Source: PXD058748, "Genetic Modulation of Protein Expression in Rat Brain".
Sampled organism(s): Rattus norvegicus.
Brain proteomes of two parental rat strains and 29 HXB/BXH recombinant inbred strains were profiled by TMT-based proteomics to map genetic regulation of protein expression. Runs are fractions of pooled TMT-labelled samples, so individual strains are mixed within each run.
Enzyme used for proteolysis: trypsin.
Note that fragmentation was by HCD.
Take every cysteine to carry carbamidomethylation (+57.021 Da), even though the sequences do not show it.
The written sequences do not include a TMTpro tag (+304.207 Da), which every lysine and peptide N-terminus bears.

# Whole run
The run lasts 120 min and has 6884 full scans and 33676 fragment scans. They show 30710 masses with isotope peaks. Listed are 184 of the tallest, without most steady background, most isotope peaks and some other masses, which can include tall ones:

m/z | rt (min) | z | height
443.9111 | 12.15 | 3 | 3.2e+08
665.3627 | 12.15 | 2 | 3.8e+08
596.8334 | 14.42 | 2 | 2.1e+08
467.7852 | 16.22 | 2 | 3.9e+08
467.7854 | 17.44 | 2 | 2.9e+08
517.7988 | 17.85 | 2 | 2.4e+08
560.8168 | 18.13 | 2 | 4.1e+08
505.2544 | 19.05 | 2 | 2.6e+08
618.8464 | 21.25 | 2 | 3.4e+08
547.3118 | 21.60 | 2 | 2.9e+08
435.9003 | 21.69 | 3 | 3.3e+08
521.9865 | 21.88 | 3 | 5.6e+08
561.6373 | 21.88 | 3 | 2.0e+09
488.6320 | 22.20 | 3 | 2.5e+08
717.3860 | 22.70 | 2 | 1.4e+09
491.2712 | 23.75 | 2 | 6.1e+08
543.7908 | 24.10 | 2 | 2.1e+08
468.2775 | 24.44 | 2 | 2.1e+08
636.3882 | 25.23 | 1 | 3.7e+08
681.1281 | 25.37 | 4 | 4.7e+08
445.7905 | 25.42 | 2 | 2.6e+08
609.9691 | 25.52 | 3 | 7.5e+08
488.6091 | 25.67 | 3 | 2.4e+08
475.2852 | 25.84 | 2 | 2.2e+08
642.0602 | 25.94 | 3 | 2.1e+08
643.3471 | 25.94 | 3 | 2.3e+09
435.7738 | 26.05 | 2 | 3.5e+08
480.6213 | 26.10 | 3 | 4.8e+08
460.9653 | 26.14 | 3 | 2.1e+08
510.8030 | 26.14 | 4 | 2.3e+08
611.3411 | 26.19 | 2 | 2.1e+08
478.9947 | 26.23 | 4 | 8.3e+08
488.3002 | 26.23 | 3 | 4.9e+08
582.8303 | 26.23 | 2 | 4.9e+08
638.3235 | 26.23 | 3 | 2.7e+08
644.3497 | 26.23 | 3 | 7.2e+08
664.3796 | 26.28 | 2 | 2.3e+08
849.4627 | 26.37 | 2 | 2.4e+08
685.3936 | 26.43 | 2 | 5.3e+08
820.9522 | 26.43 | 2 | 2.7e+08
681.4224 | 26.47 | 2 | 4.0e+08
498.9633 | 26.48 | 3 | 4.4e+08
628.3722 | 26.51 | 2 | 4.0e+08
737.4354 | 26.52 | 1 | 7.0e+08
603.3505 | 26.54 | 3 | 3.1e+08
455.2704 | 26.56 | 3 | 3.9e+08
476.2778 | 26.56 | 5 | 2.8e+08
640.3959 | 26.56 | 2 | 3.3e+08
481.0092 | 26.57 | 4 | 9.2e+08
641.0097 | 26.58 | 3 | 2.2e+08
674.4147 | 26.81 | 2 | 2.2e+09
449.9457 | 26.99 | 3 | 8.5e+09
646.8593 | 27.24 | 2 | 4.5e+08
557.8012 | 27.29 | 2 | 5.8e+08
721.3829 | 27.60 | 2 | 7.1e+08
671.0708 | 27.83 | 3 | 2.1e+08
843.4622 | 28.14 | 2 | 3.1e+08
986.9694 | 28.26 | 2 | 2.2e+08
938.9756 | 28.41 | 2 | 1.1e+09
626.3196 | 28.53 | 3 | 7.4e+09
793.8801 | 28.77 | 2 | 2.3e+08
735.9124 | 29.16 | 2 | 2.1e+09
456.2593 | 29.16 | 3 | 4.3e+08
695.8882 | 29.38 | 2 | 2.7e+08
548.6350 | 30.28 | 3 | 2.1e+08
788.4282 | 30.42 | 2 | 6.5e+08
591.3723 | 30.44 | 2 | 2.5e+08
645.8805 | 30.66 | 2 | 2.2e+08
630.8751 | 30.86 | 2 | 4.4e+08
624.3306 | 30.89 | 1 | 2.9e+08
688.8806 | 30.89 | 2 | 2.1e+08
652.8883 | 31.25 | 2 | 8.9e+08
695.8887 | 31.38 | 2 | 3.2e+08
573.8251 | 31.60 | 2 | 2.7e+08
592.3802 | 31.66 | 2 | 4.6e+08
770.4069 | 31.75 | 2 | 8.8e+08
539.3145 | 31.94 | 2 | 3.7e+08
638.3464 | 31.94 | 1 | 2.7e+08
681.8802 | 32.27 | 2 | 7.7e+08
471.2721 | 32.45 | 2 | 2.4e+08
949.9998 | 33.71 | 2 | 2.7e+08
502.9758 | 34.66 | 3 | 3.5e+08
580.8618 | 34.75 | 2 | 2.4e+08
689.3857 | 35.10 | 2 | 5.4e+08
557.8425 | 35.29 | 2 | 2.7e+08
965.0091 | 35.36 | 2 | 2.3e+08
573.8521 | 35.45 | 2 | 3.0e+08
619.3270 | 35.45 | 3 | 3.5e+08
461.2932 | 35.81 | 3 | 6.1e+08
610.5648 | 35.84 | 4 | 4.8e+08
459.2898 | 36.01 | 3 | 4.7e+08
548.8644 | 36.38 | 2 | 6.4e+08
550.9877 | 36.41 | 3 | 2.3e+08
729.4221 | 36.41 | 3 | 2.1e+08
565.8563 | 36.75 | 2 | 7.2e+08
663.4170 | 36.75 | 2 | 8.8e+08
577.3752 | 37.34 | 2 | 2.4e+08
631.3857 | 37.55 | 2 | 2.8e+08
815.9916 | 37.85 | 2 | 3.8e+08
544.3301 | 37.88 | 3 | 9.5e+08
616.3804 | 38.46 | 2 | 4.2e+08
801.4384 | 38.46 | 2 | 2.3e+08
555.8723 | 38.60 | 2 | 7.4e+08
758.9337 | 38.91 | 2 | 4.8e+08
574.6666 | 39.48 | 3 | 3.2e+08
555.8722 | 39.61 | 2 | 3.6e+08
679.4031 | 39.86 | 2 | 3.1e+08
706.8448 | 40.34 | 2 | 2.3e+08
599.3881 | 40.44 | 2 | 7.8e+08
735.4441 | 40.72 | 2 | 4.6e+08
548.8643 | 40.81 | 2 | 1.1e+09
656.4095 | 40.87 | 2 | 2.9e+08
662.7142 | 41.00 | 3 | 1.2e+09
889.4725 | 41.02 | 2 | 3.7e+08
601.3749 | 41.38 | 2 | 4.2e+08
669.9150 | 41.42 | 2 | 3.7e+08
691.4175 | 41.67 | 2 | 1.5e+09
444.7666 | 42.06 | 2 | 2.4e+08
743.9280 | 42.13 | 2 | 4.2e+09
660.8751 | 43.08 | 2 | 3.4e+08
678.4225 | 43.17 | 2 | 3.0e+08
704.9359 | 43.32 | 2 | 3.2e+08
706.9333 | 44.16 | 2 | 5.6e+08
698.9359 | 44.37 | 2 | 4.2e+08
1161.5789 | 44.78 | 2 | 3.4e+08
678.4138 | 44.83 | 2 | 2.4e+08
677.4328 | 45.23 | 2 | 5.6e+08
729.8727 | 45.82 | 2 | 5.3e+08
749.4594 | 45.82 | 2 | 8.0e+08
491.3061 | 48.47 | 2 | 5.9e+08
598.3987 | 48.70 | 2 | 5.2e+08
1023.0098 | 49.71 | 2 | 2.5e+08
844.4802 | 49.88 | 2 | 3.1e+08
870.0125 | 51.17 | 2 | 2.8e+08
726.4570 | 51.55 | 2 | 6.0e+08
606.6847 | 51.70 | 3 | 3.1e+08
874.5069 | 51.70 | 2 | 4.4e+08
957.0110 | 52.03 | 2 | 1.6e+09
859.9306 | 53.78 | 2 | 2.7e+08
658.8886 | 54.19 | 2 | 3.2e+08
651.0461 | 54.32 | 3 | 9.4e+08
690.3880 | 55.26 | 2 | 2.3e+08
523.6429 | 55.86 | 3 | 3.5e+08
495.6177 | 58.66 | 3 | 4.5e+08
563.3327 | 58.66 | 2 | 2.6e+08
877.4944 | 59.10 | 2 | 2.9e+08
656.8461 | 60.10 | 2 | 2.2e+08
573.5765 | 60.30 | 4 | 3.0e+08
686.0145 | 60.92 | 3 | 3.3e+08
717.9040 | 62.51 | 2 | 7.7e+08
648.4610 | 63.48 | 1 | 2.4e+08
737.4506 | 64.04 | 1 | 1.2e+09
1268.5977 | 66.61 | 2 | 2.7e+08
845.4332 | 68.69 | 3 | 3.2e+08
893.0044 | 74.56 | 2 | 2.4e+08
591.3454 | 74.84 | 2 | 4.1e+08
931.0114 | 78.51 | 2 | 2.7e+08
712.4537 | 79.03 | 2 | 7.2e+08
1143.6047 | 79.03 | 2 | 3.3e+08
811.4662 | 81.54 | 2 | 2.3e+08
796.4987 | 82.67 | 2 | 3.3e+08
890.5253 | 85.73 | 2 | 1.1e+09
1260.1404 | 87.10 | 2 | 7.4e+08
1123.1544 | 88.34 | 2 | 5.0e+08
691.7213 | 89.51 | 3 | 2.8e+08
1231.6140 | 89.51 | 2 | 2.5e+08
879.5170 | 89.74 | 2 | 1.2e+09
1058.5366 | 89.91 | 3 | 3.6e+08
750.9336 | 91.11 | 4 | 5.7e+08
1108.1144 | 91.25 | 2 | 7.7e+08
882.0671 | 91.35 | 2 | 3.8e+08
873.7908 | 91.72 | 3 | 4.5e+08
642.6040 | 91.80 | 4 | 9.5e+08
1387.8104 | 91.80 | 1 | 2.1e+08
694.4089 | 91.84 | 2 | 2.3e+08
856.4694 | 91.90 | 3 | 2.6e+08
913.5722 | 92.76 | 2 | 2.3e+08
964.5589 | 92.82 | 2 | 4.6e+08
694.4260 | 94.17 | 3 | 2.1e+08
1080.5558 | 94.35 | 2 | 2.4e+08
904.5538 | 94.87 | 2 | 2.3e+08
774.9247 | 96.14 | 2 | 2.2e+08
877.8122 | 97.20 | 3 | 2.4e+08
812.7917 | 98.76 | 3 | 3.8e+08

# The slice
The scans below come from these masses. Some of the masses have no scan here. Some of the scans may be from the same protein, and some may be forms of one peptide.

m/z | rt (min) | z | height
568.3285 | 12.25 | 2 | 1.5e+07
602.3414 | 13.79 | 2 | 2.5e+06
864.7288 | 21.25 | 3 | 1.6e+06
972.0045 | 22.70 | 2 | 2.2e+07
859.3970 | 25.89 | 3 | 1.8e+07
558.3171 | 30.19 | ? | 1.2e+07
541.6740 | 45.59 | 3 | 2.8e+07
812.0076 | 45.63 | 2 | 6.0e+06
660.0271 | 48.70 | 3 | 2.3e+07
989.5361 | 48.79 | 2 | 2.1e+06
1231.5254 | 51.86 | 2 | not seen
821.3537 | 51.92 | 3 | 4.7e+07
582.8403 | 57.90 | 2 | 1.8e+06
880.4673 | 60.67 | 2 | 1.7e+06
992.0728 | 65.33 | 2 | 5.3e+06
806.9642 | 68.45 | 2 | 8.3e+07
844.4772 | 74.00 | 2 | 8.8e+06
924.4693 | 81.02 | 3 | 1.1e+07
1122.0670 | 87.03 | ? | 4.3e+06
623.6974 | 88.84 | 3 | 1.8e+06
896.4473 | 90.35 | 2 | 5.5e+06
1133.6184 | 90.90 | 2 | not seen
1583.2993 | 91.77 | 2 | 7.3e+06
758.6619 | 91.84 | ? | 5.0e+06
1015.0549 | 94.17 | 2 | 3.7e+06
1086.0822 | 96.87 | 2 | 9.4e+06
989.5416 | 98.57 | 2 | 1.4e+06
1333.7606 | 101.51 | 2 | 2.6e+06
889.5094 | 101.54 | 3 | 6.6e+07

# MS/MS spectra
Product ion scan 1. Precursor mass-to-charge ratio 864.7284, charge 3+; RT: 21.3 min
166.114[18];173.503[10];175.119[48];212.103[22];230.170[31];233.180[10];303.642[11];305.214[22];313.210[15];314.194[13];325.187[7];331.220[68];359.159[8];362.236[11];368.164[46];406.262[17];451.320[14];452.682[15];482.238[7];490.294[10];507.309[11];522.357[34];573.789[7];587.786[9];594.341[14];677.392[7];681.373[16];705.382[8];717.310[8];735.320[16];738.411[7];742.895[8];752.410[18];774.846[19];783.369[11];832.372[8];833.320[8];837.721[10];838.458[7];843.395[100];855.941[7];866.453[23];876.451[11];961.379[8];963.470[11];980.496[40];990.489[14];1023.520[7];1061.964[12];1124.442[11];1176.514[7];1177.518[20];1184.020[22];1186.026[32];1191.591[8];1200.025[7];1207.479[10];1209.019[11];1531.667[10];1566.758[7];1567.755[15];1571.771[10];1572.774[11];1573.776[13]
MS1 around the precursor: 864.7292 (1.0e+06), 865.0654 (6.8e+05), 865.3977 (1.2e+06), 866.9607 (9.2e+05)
Proposed peptide: TTSSANNPNLM[Oxidation]YQDECDRR
How sure: 99%
Peak annotations:
* 166.11 = y2 2+
* 175.12 = y1
* 303.64 = y4 2+
* 305.21 = tag ion
* 313.21 = y2-H2O
* 314.19 = y2-NH3
* 325.19 = PNL internal
* 331.22 = y2
* 359.16 = y5-H2O 2+
* 368.16 = y5 2+
* 406.26 = b1
* 507.31 = b2
* 594.34 = b3
* 681.37 = b4
* 717.31 = y5-H2O
* 735.32 = y5
* 752.41 = b5
* 833.32 = y6-NH3
* 838.46 = a6
* 843.40 = parent-CH4SO 3+
* 866.45 = b6
* 961.38 = y7-NH3
* 963.47 = b7-NH3
* 980.50 = b7
* 1124.44 = y8-NH3
* 1191.59 = b9

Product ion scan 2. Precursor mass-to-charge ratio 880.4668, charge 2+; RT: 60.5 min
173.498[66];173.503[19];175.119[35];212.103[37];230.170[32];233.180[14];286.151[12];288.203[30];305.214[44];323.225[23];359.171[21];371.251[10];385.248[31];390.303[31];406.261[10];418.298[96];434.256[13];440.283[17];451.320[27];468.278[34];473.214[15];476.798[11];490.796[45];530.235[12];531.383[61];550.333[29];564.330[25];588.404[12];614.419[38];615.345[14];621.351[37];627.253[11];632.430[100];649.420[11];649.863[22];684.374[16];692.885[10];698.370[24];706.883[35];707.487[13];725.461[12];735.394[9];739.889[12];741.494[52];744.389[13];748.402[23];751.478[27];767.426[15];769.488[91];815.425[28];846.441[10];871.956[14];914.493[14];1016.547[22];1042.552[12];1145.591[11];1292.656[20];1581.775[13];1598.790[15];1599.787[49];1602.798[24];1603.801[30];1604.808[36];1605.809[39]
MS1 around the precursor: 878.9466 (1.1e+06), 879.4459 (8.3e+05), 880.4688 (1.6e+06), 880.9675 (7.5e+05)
Proposed peptide: YFEAVQLSSQQR
How sure: 90%
Peak annotations:
* 175.12 = y1
* 286.15 = y2-NH3
* 305.21 = tag ion
* 440.28 = a1
* 468.28 = b1
* 615.35 = b2
* 744.39 = b3
* 815.43 = b4
* 846.44 = y7
* 871.96 = parent-NH3 2+
* 914.49 = b5
* 1016.55 = y9
* 1042.55 = b6
* 1145.59 = y10
* 1292.66 = y11

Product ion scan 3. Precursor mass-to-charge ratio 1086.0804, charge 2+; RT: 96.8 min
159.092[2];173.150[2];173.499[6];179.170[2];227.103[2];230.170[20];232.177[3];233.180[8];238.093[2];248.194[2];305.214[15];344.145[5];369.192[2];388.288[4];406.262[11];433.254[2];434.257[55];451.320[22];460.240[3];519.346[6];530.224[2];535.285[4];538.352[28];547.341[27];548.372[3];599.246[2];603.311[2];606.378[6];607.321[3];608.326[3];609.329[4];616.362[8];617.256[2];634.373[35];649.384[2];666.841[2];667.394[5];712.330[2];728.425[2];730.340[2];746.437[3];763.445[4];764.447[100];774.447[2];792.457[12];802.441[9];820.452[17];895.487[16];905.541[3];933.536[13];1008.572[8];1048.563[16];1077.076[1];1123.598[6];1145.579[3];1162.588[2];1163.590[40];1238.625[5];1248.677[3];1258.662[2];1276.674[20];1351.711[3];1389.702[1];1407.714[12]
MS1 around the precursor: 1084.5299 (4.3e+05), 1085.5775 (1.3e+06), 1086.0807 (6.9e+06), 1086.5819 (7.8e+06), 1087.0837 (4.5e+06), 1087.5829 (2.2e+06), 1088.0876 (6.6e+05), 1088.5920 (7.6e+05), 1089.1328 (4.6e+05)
Proposed peptide: ELSWLDDLMPESK
How sure: 99%
Peak annotations:
* 159.09 = imm. W
* 227.10 = PE internal
* 305.21 = tag ion
* 344.15 = LDD internal
* 406.26 = a1
* 434.26 = b1
* 451.32 = y1
* 519.35 = a2
* 530.22 = WLDD internal
* 538.35 = y2
* 547.34 = b2
* 606.38 = a3
* 616.36 = b3-H2O
* 634.37 = b3
* 649.38 = y3-H2O
* 667.39 = y3
* 746.44 = y4-H2O
* 764.45 = y4
* 792.46 = a4
* 802.44 = b4-H2O
* 820.45 = b4
* 895.49 = y5
* 905.54 = a5
* 933.54 = b5
* 1008.57 = y6
* 1048.56 = b6
* 1077.08 = parent-H2O 2+
* 1123.60 = y7
* 1145.58 = b7-H2O
* 1163.59 = b7
* 1238.63 = y8
* 1248.68 = a8
* 1258.66 = b8-H2O
* 1276.67 = b8
* 1351.71 = y9
* 1389.70 = b9-H2O
* 1407.71 = b9

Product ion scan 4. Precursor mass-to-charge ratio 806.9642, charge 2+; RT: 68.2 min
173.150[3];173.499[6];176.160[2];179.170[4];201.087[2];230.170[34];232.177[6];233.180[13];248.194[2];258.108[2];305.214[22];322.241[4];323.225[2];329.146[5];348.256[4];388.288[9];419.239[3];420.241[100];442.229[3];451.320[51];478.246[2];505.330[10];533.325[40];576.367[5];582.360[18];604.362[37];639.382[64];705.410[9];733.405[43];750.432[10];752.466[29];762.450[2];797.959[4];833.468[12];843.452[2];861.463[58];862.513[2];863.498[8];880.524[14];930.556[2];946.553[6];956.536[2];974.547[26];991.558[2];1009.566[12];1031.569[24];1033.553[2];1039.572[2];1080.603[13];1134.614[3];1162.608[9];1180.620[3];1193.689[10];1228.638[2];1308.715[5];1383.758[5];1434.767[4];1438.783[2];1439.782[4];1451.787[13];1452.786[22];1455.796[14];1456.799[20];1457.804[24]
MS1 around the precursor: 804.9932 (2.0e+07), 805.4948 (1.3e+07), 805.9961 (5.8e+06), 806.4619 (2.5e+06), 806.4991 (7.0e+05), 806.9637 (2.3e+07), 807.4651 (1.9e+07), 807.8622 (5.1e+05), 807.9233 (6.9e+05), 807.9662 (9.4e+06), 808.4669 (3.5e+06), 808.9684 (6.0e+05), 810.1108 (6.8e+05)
Proposed peptide: DIAEQLGMK
How sure: 99%
Peak annotations:
* 201.09 = AE internal
* 258.11 = EQ internal
* 305.21 = tag ion
* 329.15 = AEQ internal
* 420.24 = b1
* 442.23 = IAEQ internal
* 451.32 = y1
* 505.33 = a2
* 533.33 = b2
* 576.37 = a3
* 582.36 = y2
* 604.36 = b3
* 639.38 = y3
* 705.41 = a4
* 733.41 = b4
* 752.47 = y4
* 797.96 = parent-H2O 2+
* 833.47 = a5
* 843.45 = b5-H2O
* 861.46 = b5
* 863.50 = y5-NH3
* 880.52 = y5
* 946.55 = a6
* 956.54 = b6-H2O
* 974.55 = b6
* 991.56 = y6-H2O
* 1009.57 = y6
* 1031.57 = b7
* 1080.60 = y7
* 1134.61 = a8
* 1162.61 = b8
* 1193.69 = y8

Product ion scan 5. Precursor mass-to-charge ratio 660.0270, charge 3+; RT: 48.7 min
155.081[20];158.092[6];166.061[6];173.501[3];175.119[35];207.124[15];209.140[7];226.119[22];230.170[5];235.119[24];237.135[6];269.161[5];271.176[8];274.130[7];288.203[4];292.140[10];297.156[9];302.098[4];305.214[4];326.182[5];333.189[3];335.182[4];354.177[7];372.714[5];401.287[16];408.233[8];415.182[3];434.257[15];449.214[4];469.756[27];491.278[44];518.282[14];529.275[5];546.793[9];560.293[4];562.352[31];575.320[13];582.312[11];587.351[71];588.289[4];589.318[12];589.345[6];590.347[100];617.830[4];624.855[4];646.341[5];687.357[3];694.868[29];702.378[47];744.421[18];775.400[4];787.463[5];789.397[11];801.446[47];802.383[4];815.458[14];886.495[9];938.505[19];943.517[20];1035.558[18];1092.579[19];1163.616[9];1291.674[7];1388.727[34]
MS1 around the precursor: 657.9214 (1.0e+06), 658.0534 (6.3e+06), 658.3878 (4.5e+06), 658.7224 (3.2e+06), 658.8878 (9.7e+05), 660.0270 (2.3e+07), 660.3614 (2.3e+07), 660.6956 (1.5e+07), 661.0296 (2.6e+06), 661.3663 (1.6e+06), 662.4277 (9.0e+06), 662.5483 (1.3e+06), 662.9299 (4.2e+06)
Proposed peptide: EGVPGAAGPHVDGELLR
How sure: 99%
Peak annotations:
* 155.08 = PG internal
* 158.09 = y1-NH3
* 175.12 = y1
* 207.12 = PH-CO internal
* 209.14 = HV-CO internal
* 226.12 = PGA internal
* 235.12 = PH internal
* 237.14 = HV internal
* 271.18 = y2-NH3
* 288.20 = y2
* 292.14 = GPH internal
* 297.16 = PGAA internal
* 302.10 = DGE internal
* 305.21 = tag ion
* 354.18 = PGAAG internal
* 401.29 = y3
* 415.18 = DGEL internal
* 434.26 = b1
* 449.21 = PHVD internal
* 469.76 = y8 2+
* 491.28 = b2
* 518.28 = y9 2+
* 546.79 = y10 2+
* 562.35 = a3
* 582.31 = y11 2+
* 587.35 = y5
* 589.32 = b10 2+
* 590.35 = b3
* 617.83 = y12 2+
* 646.34 = y13 2+
* 687.36 = b12-H2O 2+
* 694.87 = y14 2+
* 702.38 = y6
* 744.42 = b5
* 787.46 = a6
* 789.40 = b14 2+
* 801.45 = y7
* 815.46 = b6
* 886.50 = b7
* 938.51 = y8
* 943.52 = b8
* 1035.56 = y9
* 1092.58 = y10
* 1163.62 = y11
* 1291.67 = y13
* 1388.73 = y14

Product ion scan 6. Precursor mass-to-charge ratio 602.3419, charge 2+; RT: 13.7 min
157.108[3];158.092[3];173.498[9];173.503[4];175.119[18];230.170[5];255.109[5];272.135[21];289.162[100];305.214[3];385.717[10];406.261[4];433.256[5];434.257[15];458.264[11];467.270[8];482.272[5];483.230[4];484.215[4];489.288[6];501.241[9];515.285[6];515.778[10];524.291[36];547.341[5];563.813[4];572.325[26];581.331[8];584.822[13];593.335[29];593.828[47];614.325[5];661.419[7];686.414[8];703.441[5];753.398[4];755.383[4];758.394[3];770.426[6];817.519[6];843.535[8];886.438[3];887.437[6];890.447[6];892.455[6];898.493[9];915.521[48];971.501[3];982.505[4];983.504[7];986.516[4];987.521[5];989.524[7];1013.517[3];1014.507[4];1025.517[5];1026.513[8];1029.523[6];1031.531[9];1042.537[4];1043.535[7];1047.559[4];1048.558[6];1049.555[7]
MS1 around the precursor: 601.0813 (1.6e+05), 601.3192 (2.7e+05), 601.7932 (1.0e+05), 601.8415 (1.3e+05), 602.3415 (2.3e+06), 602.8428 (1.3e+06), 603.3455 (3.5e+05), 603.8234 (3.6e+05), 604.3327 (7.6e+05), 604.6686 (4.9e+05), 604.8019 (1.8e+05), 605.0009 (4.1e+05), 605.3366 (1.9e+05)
Proposed peptide: ELRPDNR
How sure: 85%
Peak annotations:
* 157.11 = y1-H2O
* 158.09 = y1-NH3
* 175.12 = y1
* 272.14 = y2-NH3
* 289.16 = y2
* 305.21 = tag ion
* 385.72 = y6 2+
* 406.26 = a1
* 434.26 = b1
* 458.26 = b5 2+
* 482.27 = LRPD internal
* 483.23 = y4-H2O
* 484.22 = y4-NH3
* 501.24 = y4
* 515.29 = b6 2+
* 547.34 = b2
* 593.34 = parent-H2O 2+
* 593.83 = parent-NH3 2+
* 686.41 = b3-NH3
* 703.44 = b3
* 753.40 = y6-NH3
* 770.43 = y6
* 898.49 = b5-NH3
* 915.52 = b5

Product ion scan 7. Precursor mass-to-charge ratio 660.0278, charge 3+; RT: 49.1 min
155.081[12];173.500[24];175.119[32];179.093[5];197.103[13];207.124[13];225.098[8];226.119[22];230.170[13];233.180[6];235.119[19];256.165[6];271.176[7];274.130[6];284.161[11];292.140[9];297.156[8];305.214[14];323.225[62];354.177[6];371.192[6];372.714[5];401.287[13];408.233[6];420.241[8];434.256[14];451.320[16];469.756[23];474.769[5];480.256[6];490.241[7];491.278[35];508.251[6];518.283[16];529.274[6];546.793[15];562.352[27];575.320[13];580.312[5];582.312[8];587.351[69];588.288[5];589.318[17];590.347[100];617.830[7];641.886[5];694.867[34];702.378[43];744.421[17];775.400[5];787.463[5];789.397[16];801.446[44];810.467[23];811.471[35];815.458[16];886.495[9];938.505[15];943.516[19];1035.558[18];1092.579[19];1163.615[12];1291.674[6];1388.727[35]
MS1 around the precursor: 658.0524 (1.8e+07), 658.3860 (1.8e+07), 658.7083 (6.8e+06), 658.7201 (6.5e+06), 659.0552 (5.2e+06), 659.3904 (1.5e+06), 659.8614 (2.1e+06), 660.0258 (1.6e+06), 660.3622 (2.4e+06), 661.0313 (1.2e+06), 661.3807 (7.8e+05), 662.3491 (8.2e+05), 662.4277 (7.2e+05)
The same precursor as scan 5 and at about the same time. Shared peaks include that scan's y10, y10 2+, y11, y11 2+, y12 2+, y13, y14 and y14 2+.
Proposed peptide: EGVPGAAGPHVDGELLR
How sure: 99%
Peak annotations:
* 155.08 = PG internal
* 175.12 = y1
* 207.12 = PH-CO internal
* 226.12 = PGA internal
* 235.12 = PH internal
* 271.18 = y2-NH3
* 292.14 = GPH internal
* 297.16 = PGAA internal
* 305.21 = tag ion
* 354.18 = PGAAG internal
* 401.29 = y3
* 434.26 = b1
* 469.76 = y8 2+
* 491.28 = b2
* 518.28 = y9 2+
* 546.79 = y10 2+
* 562.35 = a3
* 580.31 = b10-H2O 2+
* 582.31 = y11 2+
* 587.35 = y5
* 589.32 = b10 2+
* 590.35 = b3
* 617.83 = y12 2+
* 694.87 = y14 2+
* 702.38 = y6
* 744.42 = b5
* 787.46 = a6
* 789.40 = b14 2+
* 801.45 = y7
* 815.46 = b6
* 886.50 = b7
* 938.51 = y8
* 943.52 = b8
* 1035.56 = y9
* 1092.58 = y10
* 1163.62 = y11
* 1291.67 = y13
* 1388.73 = y14

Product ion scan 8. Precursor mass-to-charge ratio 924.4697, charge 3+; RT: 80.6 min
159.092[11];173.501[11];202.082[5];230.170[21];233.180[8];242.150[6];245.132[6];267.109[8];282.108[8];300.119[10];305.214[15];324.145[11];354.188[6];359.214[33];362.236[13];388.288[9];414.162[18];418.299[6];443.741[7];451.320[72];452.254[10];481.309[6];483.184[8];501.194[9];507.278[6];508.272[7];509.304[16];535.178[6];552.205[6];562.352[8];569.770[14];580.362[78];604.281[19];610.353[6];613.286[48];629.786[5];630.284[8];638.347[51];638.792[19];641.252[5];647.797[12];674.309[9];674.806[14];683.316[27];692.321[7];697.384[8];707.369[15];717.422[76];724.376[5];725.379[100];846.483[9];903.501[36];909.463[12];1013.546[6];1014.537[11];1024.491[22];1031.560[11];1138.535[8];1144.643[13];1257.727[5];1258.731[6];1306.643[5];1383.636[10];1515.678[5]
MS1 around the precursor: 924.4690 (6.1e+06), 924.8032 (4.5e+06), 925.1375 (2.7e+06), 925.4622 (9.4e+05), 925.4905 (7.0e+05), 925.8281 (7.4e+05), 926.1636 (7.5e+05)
Proposed peptide: GFESPSDNSSAMLLQWHEK
How sure: 99%
Peak annotations:
* 159.09 = imm. W
* 202.08 = NS internal
* 242.15 = LQ internal
* 245.13 = ML internal
* 267.11 = HE internal
* 282.11 = PSD-H2O internal
* 300.12 = PSD internal
* 305.21 = tag ion
* 324.15 = WH internal
* 359.21 = y3 2+
* 362.24 = b1
* 414.16 = PSDN internal
* 443.74 = y4-NH3 2+
* 451.32 = y1
* 452.25 = y4 2+
* 481.31 = a2
* 501.19 = PSDNS internal
* 507.28 = y5-H2O 2+
* 509.30 = b2
* 562.35 = y2-H2O
* 580.36 = y2
* 610.35 = a3
* 638.35 = b3
* 697.38 = a4
* 707.37 = b4-H2O
* 717.42 = y3
* 725.38 = b4
* 903.50 = y4
* 909.46 = b6
* 1013.55 = y5-H2O
* 1014.54 = y5-NH3
* 1024.49 = b7
* 1031.56 = y5
* 1138.54 = b8
* 1144.64 = y6
* 1257.73 = y7
* 1258.73 = y7 isotope
* 1383.64 = b11

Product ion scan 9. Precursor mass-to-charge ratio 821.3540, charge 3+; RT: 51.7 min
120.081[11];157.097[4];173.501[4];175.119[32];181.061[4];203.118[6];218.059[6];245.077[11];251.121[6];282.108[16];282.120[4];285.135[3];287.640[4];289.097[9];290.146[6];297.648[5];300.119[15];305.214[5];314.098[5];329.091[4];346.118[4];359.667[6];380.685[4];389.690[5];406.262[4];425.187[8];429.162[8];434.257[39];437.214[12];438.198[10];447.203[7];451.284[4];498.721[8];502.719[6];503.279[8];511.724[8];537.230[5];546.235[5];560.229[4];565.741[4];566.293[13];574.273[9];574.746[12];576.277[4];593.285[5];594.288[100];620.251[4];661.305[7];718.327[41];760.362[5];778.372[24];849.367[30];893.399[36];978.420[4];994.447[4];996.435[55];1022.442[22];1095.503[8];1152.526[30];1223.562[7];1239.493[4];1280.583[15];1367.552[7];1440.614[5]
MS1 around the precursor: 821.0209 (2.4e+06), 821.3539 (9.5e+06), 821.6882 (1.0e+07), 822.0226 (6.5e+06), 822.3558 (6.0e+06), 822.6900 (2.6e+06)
Proposed peptide: ECPSDECGAGVFMGSHFDR
How sure: 99%
Peak annotations:
* 120.08 = imm. F
* 157.10 = GV internal
* 175.12 = y1
* 218.06 = CG internal
* 245.08 = DE internal
* 282.11 = PSD-H2O internal
* 282.12 = GSH internal
* 285.14 = HF internal
* 287.64 = y4 2+
* 289.10 = CGA internal
* 290.15 = y2
* 300.12 = PSD internal
* 305.21 = tag ion
* 346.12 = CGAG internal
* 359.67 = y6 2+
* 406.26 = a1
* 425.19 = y7 2+
* 429.16 = PSDE internal
* 434.26 = b1
* 437.21 = y3
* 498.72 = y8 2+
* 566.29 = a2
* 574.27 = y4
* 576.28 = b2-H2O
* 594.29 = b2
* 661.31 = y5
* 718.33 = y6
* 760.36 = b4-H2O
* 778.37 = b4
* 849.37 = y7
* 893.40 = b5
* 978.42 = y8-H2O
* 994.45 = a6
* 996.44 = y8
* 1022.44 = b6
* 1095.50 = y9
* 1152.53 = y10
* 1223.56 = y11
* 1239.49 = b8
* 1280.58 = y12
* 1367.55 = b10
* 1440.61 = y13

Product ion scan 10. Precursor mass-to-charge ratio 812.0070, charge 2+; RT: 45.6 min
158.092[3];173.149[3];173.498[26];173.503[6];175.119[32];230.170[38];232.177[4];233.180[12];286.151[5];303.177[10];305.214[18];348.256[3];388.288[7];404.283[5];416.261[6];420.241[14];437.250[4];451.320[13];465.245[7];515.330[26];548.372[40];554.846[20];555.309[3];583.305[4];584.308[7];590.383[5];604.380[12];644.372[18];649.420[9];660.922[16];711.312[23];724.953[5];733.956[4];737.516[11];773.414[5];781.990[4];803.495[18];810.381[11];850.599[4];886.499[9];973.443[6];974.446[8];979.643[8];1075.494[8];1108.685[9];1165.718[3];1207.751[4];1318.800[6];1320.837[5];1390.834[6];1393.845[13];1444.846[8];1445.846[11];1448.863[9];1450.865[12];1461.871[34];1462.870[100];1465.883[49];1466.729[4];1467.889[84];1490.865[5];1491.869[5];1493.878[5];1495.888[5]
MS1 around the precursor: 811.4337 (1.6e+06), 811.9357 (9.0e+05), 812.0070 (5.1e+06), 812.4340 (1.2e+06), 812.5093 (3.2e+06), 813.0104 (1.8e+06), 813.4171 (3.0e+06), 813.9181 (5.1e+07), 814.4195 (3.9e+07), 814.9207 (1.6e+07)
Proposed peptide: KIEEVIQR
How sure: 99%
Peak annotations:
* 158.09 = y1-NH3
* 175.12 = y1
* 286.15 = y2-NH3
* 303.18 = y2
* 305.21 = tag ion
* 416.26 = y3
* 515.33 = y4
* 554.85 = b4 2+
* 604.38 = b5 2+
* 644.37 = y5
* 660.92 = b6 2+
* 724.95 = b7 2+
* 737.52 = b1
* 773.41 = y6
* 803.50 = parent-NH3 2+
* 850.60 = b2
* 886.50 = y7
* 979.64 = b3
* 1108.69 = b4
* 1207.75 = b5
* 1320.84 = b6
Likely co-fragmented peptide: CMDVYTPK, charge 2, m/z 811.43; its peaks: y1 451.32, y2 548.37, y3 649.42, b3 711.31, b4 810.38, b5 973.44

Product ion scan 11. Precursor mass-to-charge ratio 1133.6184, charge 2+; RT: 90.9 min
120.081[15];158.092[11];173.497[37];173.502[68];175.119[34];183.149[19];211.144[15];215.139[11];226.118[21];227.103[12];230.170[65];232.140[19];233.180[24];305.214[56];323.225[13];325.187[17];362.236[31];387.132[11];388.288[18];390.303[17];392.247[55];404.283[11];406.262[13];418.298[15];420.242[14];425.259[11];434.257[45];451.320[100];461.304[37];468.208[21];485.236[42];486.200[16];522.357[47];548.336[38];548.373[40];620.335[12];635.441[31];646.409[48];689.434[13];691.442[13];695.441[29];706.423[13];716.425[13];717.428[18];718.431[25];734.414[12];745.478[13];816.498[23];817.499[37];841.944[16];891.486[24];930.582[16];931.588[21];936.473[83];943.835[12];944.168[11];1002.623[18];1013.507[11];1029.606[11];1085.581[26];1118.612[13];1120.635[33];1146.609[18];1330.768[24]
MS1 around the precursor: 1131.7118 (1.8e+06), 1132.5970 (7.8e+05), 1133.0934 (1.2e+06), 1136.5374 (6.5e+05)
Proposed peptide: GVSWSDPLPECVIAK
How sure: 99%
Peak annotations:
* 305.21 = tag ion
* 362.24 = b1
* 387.13 = PEC internal
* 451.32 = y1
* 461.30 = b2
* 486.20 = WSDP internal
* 522.36 = y2
* 548.34 = b3
* 635.44 = y3
* 706.42 = a4
* 734.41 = b4
* 936.47 = b6
* 1118.61 = a8
* 1120.64 = y7
* 1146.61 = b8
* 1330.77 = y9

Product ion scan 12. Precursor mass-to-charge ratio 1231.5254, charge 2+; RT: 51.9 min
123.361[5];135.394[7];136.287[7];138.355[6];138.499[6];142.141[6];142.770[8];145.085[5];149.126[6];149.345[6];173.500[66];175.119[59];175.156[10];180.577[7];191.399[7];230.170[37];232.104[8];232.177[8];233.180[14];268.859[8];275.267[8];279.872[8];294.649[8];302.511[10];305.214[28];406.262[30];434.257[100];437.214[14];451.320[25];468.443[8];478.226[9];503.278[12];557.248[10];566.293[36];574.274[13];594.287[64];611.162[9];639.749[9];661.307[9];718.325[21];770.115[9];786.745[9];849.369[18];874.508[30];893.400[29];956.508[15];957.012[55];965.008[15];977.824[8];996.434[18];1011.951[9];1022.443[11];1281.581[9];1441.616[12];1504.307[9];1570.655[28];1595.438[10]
Same neutral mass as scan 9, at another charge and at about the same time. The peaks in common include that scan's b6, y1, y3, y4, y5, y6, y7 and y8.
Proposed peptide: ECPSDECGAGVFMGSHFDR
How sure: 99%
Peak annotations:
* 175.12 = y1
* 305.21 = tag ion
* 406.26 = a1
* 434.26 = b1
* 437.21 = y3
* 557.25 = y4-NH3
* 566.29 = a2
* 574.27 = y4
* 594.29 = b2
* 661.31 = y5
* 718.33 = y6
* 849.37 = y7
* 893.40 = b5
* 996.43 = y8
* 1022.44 = b6

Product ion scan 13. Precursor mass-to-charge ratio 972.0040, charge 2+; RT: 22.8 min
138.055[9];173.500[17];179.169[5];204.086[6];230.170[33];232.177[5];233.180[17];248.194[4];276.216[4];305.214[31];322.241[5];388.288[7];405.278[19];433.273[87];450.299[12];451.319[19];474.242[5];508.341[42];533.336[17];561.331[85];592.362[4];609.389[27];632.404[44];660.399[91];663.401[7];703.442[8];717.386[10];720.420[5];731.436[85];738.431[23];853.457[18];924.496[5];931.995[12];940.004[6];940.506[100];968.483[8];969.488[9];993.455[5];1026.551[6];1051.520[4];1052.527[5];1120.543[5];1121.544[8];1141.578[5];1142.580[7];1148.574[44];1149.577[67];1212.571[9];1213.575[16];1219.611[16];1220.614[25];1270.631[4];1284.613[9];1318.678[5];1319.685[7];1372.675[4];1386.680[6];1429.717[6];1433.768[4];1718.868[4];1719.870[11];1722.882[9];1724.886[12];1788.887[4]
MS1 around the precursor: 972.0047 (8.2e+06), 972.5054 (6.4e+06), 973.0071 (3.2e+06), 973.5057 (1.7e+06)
Proposed peptide: QQVAPM[Oxidation]DDETGK
How sure: 99%
Peak annotations:
* 305.21 = tag ion
* 405.28 = a1
* 433.27 = b1
* 451.32 = y1
* 508.34 = y2
* 533.34 = a2
* 561.33 = b2
* 592.36 = y3-NH3
* 609.39 = y3
* 632.40 = a3
* 660.40 = b3
* 703.44 = a4
* 720.42 = y4-H2O
* 731.44 = b4
* 738.43 = y4
* 853.46 = y5
* 940.00 = parent-CH4SO 2+
* 968.48 = y6
* 969.49 = y6 isotope
* 1026.55 = b7-CH4SO
* 1051.52 = y7-CH4SO
* 1052.53 = y7-CH4SO isotope
* 1141.58 = b8-CH4SO
* 1142.58 = b8-CH4SO isotope
* 1148.57 = y8-CH4SO
* 1212.57 = y8
* 1219.61 = y9-CH4SO
* 1318.68 = y10-CH4SO
* 1319.69 = y10-CH4SO isotope

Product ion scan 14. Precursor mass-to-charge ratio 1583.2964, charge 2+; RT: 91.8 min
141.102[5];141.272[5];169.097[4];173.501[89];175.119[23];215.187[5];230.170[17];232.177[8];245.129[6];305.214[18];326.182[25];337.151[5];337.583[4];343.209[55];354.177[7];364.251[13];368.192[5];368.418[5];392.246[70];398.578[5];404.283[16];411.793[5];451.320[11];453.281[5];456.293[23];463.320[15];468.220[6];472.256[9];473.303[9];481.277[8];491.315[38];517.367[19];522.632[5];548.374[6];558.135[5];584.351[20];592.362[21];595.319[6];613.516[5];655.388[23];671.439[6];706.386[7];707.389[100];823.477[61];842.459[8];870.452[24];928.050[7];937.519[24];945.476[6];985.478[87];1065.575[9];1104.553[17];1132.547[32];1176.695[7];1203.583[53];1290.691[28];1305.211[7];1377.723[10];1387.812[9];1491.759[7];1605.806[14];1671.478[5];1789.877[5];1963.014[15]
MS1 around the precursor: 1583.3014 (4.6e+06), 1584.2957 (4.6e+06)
Proposed peptide: SVTDYDFAPFLNNSPQQNPAAQLPAR
How sure: 99%
Peak annotations:
* 141.10 = AP-CO internal
* 169.10 = AP internal
* 175.12 = y1
* 245.13 = PF internal
* 305.21 = tag ion
* 326.18 = y3-NH3
* 343.21 = y3
* 354.18 = PQQ internal
* 364.25 = a1
* 368.19 = PAAQ internal
* 392.25 = b1
* 456.29 = y4
* 463.32 = a2
* 468.22 = PQQN internal
* 472.26 = PFLN internal
* 473.30 = b2-H2O
* 481.28 = PAAQL internal
* 491.32 = b2
* 584.35 = y5
* 592.36 = b3
* 655.39 = y6
* 707.39 = b4
* 823.48 = y8
* 842.46 = a5
* 870.45 = b5
* 937.52 = y9
* 985.48 = b6
* 1065.58 = y10
* 1104.55 = a7
* 1132.55 = b7
* 1203.58 = b8
* 1290.69 = y12
* 1377.72 = y13
* 1491.76 = y14
* 1605.81 = y15
* 1963.01 = y18

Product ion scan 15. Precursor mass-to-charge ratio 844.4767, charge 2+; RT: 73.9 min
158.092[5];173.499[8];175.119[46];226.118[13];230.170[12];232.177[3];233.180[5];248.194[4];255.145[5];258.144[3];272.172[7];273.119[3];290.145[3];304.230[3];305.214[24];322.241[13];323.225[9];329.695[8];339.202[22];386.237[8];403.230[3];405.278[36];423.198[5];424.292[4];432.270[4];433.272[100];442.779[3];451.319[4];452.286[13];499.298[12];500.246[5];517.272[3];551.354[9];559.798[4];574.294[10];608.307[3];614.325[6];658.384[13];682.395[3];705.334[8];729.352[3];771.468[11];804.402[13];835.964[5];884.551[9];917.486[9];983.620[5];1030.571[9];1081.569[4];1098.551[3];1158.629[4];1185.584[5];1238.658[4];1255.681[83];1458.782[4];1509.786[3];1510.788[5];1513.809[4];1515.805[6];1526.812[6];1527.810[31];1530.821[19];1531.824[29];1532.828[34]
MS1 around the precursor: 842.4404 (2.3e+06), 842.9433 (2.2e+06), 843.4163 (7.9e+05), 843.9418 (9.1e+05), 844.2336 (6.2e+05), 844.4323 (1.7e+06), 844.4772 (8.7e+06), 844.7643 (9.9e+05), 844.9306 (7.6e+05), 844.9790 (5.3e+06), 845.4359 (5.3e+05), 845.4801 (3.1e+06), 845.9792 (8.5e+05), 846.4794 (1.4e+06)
Proposed peptide: QPQLIVMGNLDR
How sure: 99%
Peak annotations:
* 158.09 = y1-NH3
* 175.12 = y1
* 226.12 = PQ internal
* 273.12 = y2-NH3
* 290.15 = y2
* 305.21 = tag ion
* 339.20 = PQL internal
* 403.23 = y3
* 405.28 = a1
* 433.27 = b1
* 452.29 = PQLI internal
* 500.25 = y4-NH3
* 517.27 = y4
* 551.35 = PQLIV internal
* 574.29 = y5
* 658.38 = b3
* 682.40 = PQLIVM internal
* 705.33 = y6
* 771.47 = b4
* 804.40 = y7
* 835.96 = parent-NH3 2+
* 884.55 = b5
* 917.49 = y8
* 983.62 = b6
* 1030.57 = y9
* 1158.63 = y10
* 1238.66 = y11-NH3
* 1255.68 = y11

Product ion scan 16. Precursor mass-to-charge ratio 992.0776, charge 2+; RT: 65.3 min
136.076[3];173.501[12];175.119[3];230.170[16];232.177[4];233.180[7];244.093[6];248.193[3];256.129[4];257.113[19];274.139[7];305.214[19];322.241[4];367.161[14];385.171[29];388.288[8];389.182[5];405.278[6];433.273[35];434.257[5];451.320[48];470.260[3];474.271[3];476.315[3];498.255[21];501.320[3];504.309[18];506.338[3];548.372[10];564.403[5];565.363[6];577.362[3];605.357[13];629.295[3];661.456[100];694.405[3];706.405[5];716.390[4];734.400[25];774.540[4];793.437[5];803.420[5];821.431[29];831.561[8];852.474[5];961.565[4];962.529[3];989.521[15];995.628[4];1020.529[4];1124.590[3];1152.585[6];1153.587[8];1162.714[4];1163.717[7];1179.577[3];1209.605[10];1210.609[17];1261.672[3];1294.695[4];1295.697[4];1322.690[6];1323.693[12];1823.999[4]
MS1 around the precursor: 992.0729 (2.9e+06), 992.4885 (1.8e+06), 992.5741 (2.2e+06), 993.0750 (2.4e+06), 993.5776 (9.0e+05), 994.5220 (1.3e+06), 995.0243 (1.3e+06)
Proposed peptide: QATESPAYGIPLK
How sure: 99%
Peak annotations:
* 136.08 = imm. Y
* 256.13 = SPA internal
* 305.21 = tag ion
* 385.17 = ESPA internal
* 389.18 = PAYG internal
* 405.28 = a1
* 433.27 = b1
* 451.32 = y1
* 476.32 = a2
* 504.31 = b2
* 564.40 = y2
* 577.36 = a3
* 605.36 = b3
* 661.46 = y3
* 706.41 = a4
* 716.39 = b4-H2O
* 734.40 = b4
* 774.54 = y4
* 793.44 = a5
* 803.42 = b5-H2O
* 821.43 = b5
* 831.56 = y5
* 989.52 = b7
* 1124.59 = a8
* 1152.59 = b8
* 1153.59 = b8 isotope
* 1162.71 = y8
* 1209.61 = b9
* 1294.70 = a10
* 1295.70 = a10 isotope
* 1322.69 = b10

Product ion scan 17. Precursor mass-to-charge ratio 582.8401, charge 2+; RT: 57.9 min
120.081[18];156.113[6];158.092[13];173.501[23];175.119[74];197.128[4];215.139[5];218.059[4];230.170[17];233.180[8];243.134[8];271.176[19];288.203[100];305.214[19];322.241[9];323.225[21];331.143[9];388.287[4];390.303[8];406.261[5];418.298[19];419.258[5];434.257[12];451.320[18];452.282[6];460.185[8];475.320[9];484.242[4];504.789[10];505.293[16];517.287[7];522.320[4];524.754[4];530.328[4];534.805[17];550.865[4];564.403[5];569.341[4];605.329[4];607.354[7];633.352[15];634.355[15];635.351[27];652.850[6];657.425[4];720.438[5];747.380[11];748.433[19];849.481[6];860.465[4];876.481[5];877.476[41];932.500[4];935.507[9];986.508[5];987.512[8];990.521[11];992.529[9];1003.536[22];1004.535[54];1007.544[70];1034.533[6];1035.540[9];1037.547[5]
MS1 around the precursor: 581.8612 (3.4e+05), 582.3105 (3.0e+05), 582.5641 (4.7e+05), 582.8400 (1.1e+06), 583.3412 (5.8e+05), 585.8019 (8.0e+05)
Proposed peptide: LGCLELR
How sure: 45%
Alternative assignments: LGCLEIR - 30%
Mass alone cannot separate the I and L versions.
Peak annotations, assuming the first:
* 158.09 = y1-NH3
* 175.12 = y1
* 271.18 = y2-NH3
* 288.20 = y2
* 305.21 = tag ion
* 331.14 = GCL internal
* 390.30 = a1
* 418.30 = b1
* 460.19 = GCLE internal
* 475.32 = b2
* 530.33 = y4
* 607.35 = a3
* 635.35 = b3
* 720.44 = a4
* 747.38 = y6
* 748.43 = b4
* 849.48 = a5
* 877.48 = b5

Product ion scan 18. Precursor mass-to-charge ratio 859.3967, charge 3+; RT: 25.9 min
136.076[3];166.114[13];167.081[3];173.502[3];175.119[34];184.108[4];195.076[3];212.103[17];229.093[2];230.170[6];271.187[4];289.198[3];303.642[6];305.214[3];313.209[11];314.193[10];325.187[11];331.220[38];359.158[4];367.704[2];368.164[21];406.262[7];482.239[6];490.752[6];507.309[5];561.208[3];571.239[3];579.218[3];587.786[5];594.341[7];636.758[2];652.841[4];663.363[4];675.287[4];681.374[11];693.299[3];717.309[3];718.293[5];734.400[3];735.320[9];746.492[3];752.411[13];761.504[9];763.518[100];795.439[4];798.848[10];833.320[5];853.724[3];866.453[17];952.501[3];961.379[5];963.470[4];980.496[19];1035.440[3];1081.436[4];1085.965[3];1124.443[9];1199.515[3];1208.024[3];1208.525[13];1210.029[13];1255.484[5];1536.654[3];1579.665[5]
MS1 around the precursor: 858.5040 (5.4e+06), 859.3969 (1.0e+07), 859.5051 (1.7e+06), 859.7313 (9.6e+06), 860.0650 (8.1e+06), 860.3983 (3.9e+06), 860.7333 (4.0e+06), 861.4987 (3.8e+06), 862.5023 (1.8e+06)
Compared with scan 1, this peptide measures about 16.00 Da lighter. Recurring here: scan 1's b6, b7, y1, y2, y2 2+, y4 2+, y5 and y5 2+.
Proposed peptide: TTSSANNPNLMYQDECDRR
How sure: 99%
Peak annotations:
* 136.08 = imm. Y
* 166.11 = y2 2+
* 175.12 = y1
* 184.11 = NP-CO internal
* 212.10 = NP internal
* 229.09 = NN internal
* 303.64 = y4 2+
* 305.21 = tag ion
* 313.21 = y2-H2O
* 314.19 = y2-NH3
* 325.19 = PNL internal
* 331.22 = y2
* 359.16 = y5-H2O 2+
* 368.16 = y5 2+
* 406.26 = b1
* 507.31 = b2
* 561.21 = ECDR internal
* 571.24 = y8 2+
* 594.34 = b3
* 636.76 = y9 2+
* 663.36 = b4-H2O
* 681.37 = b4
* 693.30 = y10 2+
* 717.31 = y5-H2O
* 718.29 = y5-NH3
* 734.40 = b5-H2O
* 735.32 = y5
* 752.41 = b5
* 798.85 = y12 2+
* 833.32 = y6-NH3
* 853.72 = parent-NH3 3+
* 866.45 = b6
* 952.50 = a7
* 961.38 = y7-NH3
* 963.47 = b7-NH3
* 980.50 = b7
* 1035.44 = y17 2+
* 1085.97 = y18 2+
* 1124.44 = y8-NH3
* 1255.48 = y9-NH3
* 1579.67 = y12-NH3

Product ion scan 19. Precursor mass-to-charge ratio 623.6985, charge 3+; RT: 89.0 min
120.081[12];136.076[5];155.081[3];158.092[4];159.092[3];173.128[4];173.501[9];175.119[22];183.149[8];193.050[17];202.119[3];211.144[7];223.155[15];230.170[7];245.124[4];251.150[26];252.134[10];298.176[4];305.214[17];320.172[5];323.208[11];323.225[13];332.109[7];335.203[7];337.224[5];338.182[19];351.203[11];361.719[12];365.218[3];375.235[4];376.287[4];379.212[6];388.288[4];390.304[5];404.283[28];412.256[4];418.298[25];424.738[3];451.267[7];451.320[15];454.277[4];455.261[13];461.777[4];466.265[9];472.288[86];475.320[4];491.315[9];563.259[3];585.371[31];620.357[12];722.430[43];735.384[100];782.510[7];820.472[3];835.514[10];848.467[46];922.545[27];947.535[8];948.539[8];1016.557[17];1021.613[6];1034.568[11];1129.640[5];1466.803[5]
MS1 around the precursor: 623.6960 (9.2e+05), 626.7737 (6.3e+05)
Proposed peptide: VSEDLVSIHLPLSR
How sure: 99%
Peak annotations:
* 158.09 = y1-NH3
* 175.12 = y1
* 183.15 = LP-CO internal
* 211.14 = LP internal
* 223.16 = IH-CO internal
* 245.12 = y2-NH3
* 251.15 = IH internal
* 298.18 = PLS internal
* 305.21 = tag ion
* 320.17 = SIH-H2O internal
* 332.11 = SED internal
* 338.18 = SIH internal
* 361.72 = y6 2+
* 375.24 = y3
* 376.29 = a1
* 404.28 = b1
* 451.27 = SIHL internal
* 454.28 = y4-H2O
* 455.26 = y4-NH3
* 461.78 = y8 2+
* 472.29 = y4
* 491.32 = b2
* 585.37 = y5
* 620.36 = b3
* 722.43 = y6
* 735.38 = b4
* 820.47 = a5
* 835.51 = y7
* 848.47 = b5
* 922.55 = y8
* 947.54 = b6
* 948.54 = b6 isotope
* 1016.56 = b7-H2O
* 1021.61 = y9
* 1034.57 = b7
* 1129.64 = b8-H2O

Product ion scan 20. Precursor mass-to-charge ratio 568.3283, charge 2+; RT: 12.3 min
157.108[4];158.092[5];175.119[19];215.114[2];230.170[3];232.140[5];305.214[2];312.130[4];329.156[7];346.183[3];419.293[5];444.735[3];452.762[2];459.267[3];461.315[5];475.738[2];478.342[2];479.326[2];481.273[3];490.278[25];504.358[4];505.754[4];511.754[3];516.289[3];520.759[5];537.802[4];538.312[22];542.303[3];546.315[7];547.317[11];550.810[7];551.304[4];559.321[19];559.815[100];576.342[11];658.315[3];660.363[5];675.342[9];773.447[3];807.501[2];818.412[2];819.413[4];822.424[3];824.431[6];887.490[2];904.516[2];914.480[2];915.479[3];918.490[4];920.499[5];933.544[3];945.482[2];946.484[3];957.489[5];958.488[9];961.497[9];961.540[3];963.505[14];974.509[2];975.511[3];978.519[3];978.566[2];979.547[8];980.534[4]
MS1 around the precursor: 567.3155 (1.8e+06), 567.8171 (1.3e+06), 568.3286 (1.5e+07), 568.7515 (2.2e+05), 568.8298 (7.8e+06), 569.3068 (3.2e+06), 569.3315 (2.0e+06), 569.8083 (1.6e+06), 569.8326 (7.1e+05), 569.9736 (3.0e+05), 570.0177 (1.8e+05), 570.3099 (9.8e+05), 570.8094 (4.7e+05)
Proposed peptide: RDTINGR
How sure: 99%
Peak annotations:
* 157.11 = y1-H2O
* 158.09 = y1-NH3
* 175.12 = y1
* 215.11 = y2-NH3
* 232.14 = y2
* 305.21 = tag ion
* 329.16 = y3-NH3
* 346.18 = y3
* 452.76 = b5 2+
* 459.27 = y4
* 461.32 = b1
* 481.27 = b6 2+
* 542.30 = y5-H2O
* 559.32 = parent-H2O 2+
* 559.82 = parent-NH3 2+
* 576.34 = b2
* 658.32 = y6-NH3
* 660.36 = b3-NH3
* 675.34 = y6
* 773.45 = b4-NH3
* 887.49 = b5-NH3
* 904.52 = b5
* 933.54 = a6
* 961.54 = b6

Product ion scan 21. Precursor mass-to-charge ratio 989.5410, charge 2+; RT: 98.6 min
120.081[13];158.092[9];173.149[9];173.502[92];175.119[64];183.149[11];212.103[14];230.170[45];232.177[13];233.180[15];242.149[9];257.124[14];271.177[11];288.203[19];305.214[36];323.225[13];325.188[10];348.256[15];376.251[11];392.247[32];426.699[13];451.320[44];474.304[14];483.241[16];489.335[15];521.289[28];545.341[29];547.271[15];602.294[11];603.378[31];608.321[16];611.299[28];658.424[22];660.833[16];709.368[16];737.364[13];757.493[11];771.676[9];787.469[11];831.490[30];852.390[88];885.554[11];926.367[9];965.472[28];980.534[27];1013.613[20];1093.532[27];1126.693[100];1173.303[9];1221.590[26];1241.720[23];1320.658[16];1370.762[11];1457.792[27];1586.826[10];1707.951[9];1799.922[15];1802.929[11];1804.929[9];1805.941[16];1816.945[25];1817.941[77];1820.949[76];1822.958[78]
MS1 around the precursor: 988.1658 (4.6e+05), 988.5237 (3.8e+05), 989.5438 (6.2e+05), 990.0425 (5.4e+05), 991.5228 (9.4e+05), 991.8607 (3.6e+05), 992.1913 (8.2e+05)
Proposed peptide: SESEDLQQVIASVLR
How sure: 99%
Peak annotations:
* 158.09 = y1-NH3
* 175.12 = y1
* 242.15 = LQ internal
* 257.12 = QQ internal
* 271.18 = y2-NH3
* 288.20 = y2
* 305.21 = tag ion
* 392.25 = b1
* 474.30 = y4
* 521.29 = b2
* 545.34 = y5
* 608.32 = b3
* 658.42 = y6
* 709.37 = a4
* 737.36 = b4
* 757.49 = y7
* 852.39 = b5
* 885.55 = y8
* 965.47 = b6
* 980.53 = parent-H2O 2+
* 1013.61 = y9
* 1093.53 = b7
* 1126.69 = y10
* 1221.59 = b8
* 1241.72 = y11
* 1320.66 = b9
* 1370.76 = y12
* 1457.79 = y13
* 1586.83 = y14

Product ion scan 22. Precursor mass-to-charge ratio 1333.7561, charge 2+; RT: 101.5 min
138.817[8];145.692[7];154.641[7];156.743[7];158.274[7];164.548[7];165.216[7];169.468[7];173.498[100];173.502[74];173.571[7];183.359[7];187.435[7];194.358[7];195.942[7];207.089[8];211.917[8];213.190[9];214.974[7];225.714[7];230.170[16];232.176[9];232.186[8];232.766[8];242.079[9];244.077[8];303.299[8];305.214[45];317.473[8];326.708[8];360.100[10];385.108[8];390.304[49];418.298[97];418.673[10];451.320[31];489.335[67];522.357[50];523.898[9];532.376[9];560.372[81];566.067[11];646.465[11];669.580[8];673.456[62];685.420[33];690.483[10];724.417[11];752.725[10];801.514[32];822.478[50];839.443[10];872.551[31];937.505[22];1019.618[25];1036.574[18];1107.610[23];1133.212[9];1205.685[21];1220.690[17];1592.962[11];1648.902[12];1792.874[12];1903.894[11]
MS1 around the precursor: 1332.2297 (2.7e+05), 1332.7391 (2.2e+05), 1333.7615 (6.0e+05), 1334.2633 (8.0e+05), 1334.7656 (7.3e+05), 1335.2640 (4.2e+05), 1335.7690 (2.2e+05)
Proposed peptide: IAALQAFADQLIAVDHYAK
How sure: 99%
Peak annotations:
* 305.21 = tag ion
* 390.30 = a1
* 418.30 = b1
* 451.32 = y1
* 489.34 = b2
* 522.36 = y2
* 532.38 = a3
* 560.37 = b3
* 673.46 = b4
* 685.42 = y3
* 801.51 = b5
* 822.48 = y4
* 872.55 = b6
* 937.51 = y5
* 1019.62 = b7
* 1036.57 = y6
* 1107.61 = y7
* 1205.69 = b9
* 1220.69 = y8

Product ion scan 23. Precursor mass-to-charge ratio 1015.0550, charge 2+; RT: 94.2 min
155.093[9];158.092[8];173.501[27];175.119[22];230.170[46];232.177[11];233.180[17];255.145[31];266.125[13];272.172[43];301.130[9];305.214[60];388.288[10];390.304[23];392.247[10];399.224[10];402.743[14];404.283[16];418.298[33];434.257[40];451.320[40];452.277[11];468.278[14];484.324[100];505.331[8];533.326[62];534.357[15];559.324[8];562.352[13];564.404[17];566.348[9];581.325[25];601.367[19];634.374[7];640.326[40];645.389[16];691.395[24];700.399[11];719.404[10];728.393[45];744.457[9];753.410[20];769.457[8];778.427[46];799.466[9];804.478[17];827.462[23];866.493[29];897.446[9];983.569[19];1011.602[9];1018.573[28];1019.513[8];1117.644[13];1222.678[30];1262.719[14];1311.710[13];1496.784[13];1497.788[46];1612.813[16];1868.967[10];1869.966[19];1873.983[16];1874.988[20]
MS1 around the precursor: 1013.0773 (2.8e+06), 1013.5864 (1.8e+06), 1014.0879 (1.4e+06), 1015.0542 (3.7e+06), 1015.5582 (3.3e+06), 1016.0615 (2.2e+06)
Proposed peptide: LDWGNEQLGLDLVPR
How sure: 99%
Peak annotations:
* 158.09 = y1-NH3
* 175.12 = y1
* 255.15 = y2-NH3
* 272.17 = y2
* 305.21 = tag ion
* 390.30 = a1
* 399.22 = LGLD internal
* 418.30 = b1
* 484.32 = y4
* 505.33 = a2
* 533.33 = b2
* 719.40 = b3
* 769.46 = y7
* 1019.51 = b6
* 1496.78 = y13

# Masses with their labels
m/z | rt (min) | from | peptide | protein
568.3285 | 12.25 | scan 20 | RDTINGR | Sptan1
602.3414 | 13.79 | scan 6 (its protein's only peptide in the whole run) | ELRPDNR | Wasf3 (rests on one peptide)
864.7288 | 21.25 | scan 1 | TTSSANNPNLM[Oxidation]YQDECDRR | Ddx17
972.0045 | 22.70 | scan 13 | QQVAPM[Oxidation]DDETGK | Sptan1
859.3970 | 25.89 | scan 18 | TTSSANNPNLMYQDECDRR | Ddx17
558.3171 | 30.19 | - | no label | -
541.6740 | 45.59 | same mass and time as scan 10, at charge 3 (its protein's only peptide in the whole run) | KIEEVIQR | Aldh1b1 (rests on one peptide)
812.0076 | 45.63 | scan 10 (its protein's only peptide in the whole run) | KIEEVIQR | Aldh1b1 (rests on one peptide)
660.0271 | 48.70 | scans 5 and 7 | EGVPGAAGPHVDGELLR | Gripap1
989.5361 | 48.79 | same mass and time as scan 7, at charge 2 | EGVPGAAGPHVDGELLR | Gripap1
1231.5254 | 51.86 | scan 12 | ECPSDECGAGVFMGSHFDR | Rps27a
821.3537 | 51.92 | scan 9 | ECPSDECGAGVFMGSHFDR | Rps27a
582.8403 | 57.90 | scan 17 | LGCLELR (only a guess) | Ptk2b (or a close relative), if the peptide is right
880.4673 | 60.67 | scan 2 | YFEAVQLSSQQR | Ubr1
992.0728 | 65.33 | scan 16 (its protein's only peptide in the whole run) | QATESPAYGIPLK | Reep3 (rests on one peptide)
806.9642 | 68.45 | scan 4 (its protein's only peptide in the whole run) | DIAEQLGMK | Ndufa10 (rests on one peptide)
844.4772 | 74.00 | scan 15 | QPQLIVMGNLDR | Pcdh1
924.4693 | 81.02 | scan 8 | GFESPSDNSSAMLLQWHEK | Arpc5
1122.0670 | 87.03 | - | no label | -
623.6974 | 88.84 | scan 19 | VSEDLVSIHLPLSR | Ubr1
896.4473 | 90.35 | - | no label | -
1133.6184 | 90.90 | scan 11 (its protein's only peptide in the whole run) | GVSWSDPLPECVIAK | C4bpa (rests on one peptide)
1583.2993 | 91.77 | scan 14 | SVTDYDFAPFLNNSPQQNPAAQLPAR | Myo6
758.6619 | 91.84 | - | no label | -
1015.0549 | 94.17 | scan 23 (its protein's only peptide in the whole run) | LDWGNEQLGLDLVPR | Dock4 (rests on one peptide)
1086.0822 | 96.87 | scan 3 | ELSWLDDLMPESK | Slc4a10 (or a close relative)
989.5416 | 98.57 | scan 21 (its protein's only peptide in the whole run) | SESEDLQQVIASVLR | Apc (rests on one peptide)
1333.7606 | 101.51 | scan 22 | IAALQAFADQLIAVDHYAK | Sptan1
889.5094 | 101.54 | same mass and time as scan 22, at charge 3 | IAALQAFADQLIAVDHYAK | Sptan1

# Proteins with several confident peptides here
- Scans 2 and 19: 2 peptides of E3 ubiquitin-protein ligase (Ubr1, D5MTG9). These scans cover residues 600-613 and 1174-1185 of its 1757 residues.
- Scans 13, 20 and 22: 3 peptides of Spectrin alpha chain, non-erythrocytic 1 (Sptan1, P16086). These scans cover residues 958-969, 1501-1519 and 1739-1745 of its 2472 residues.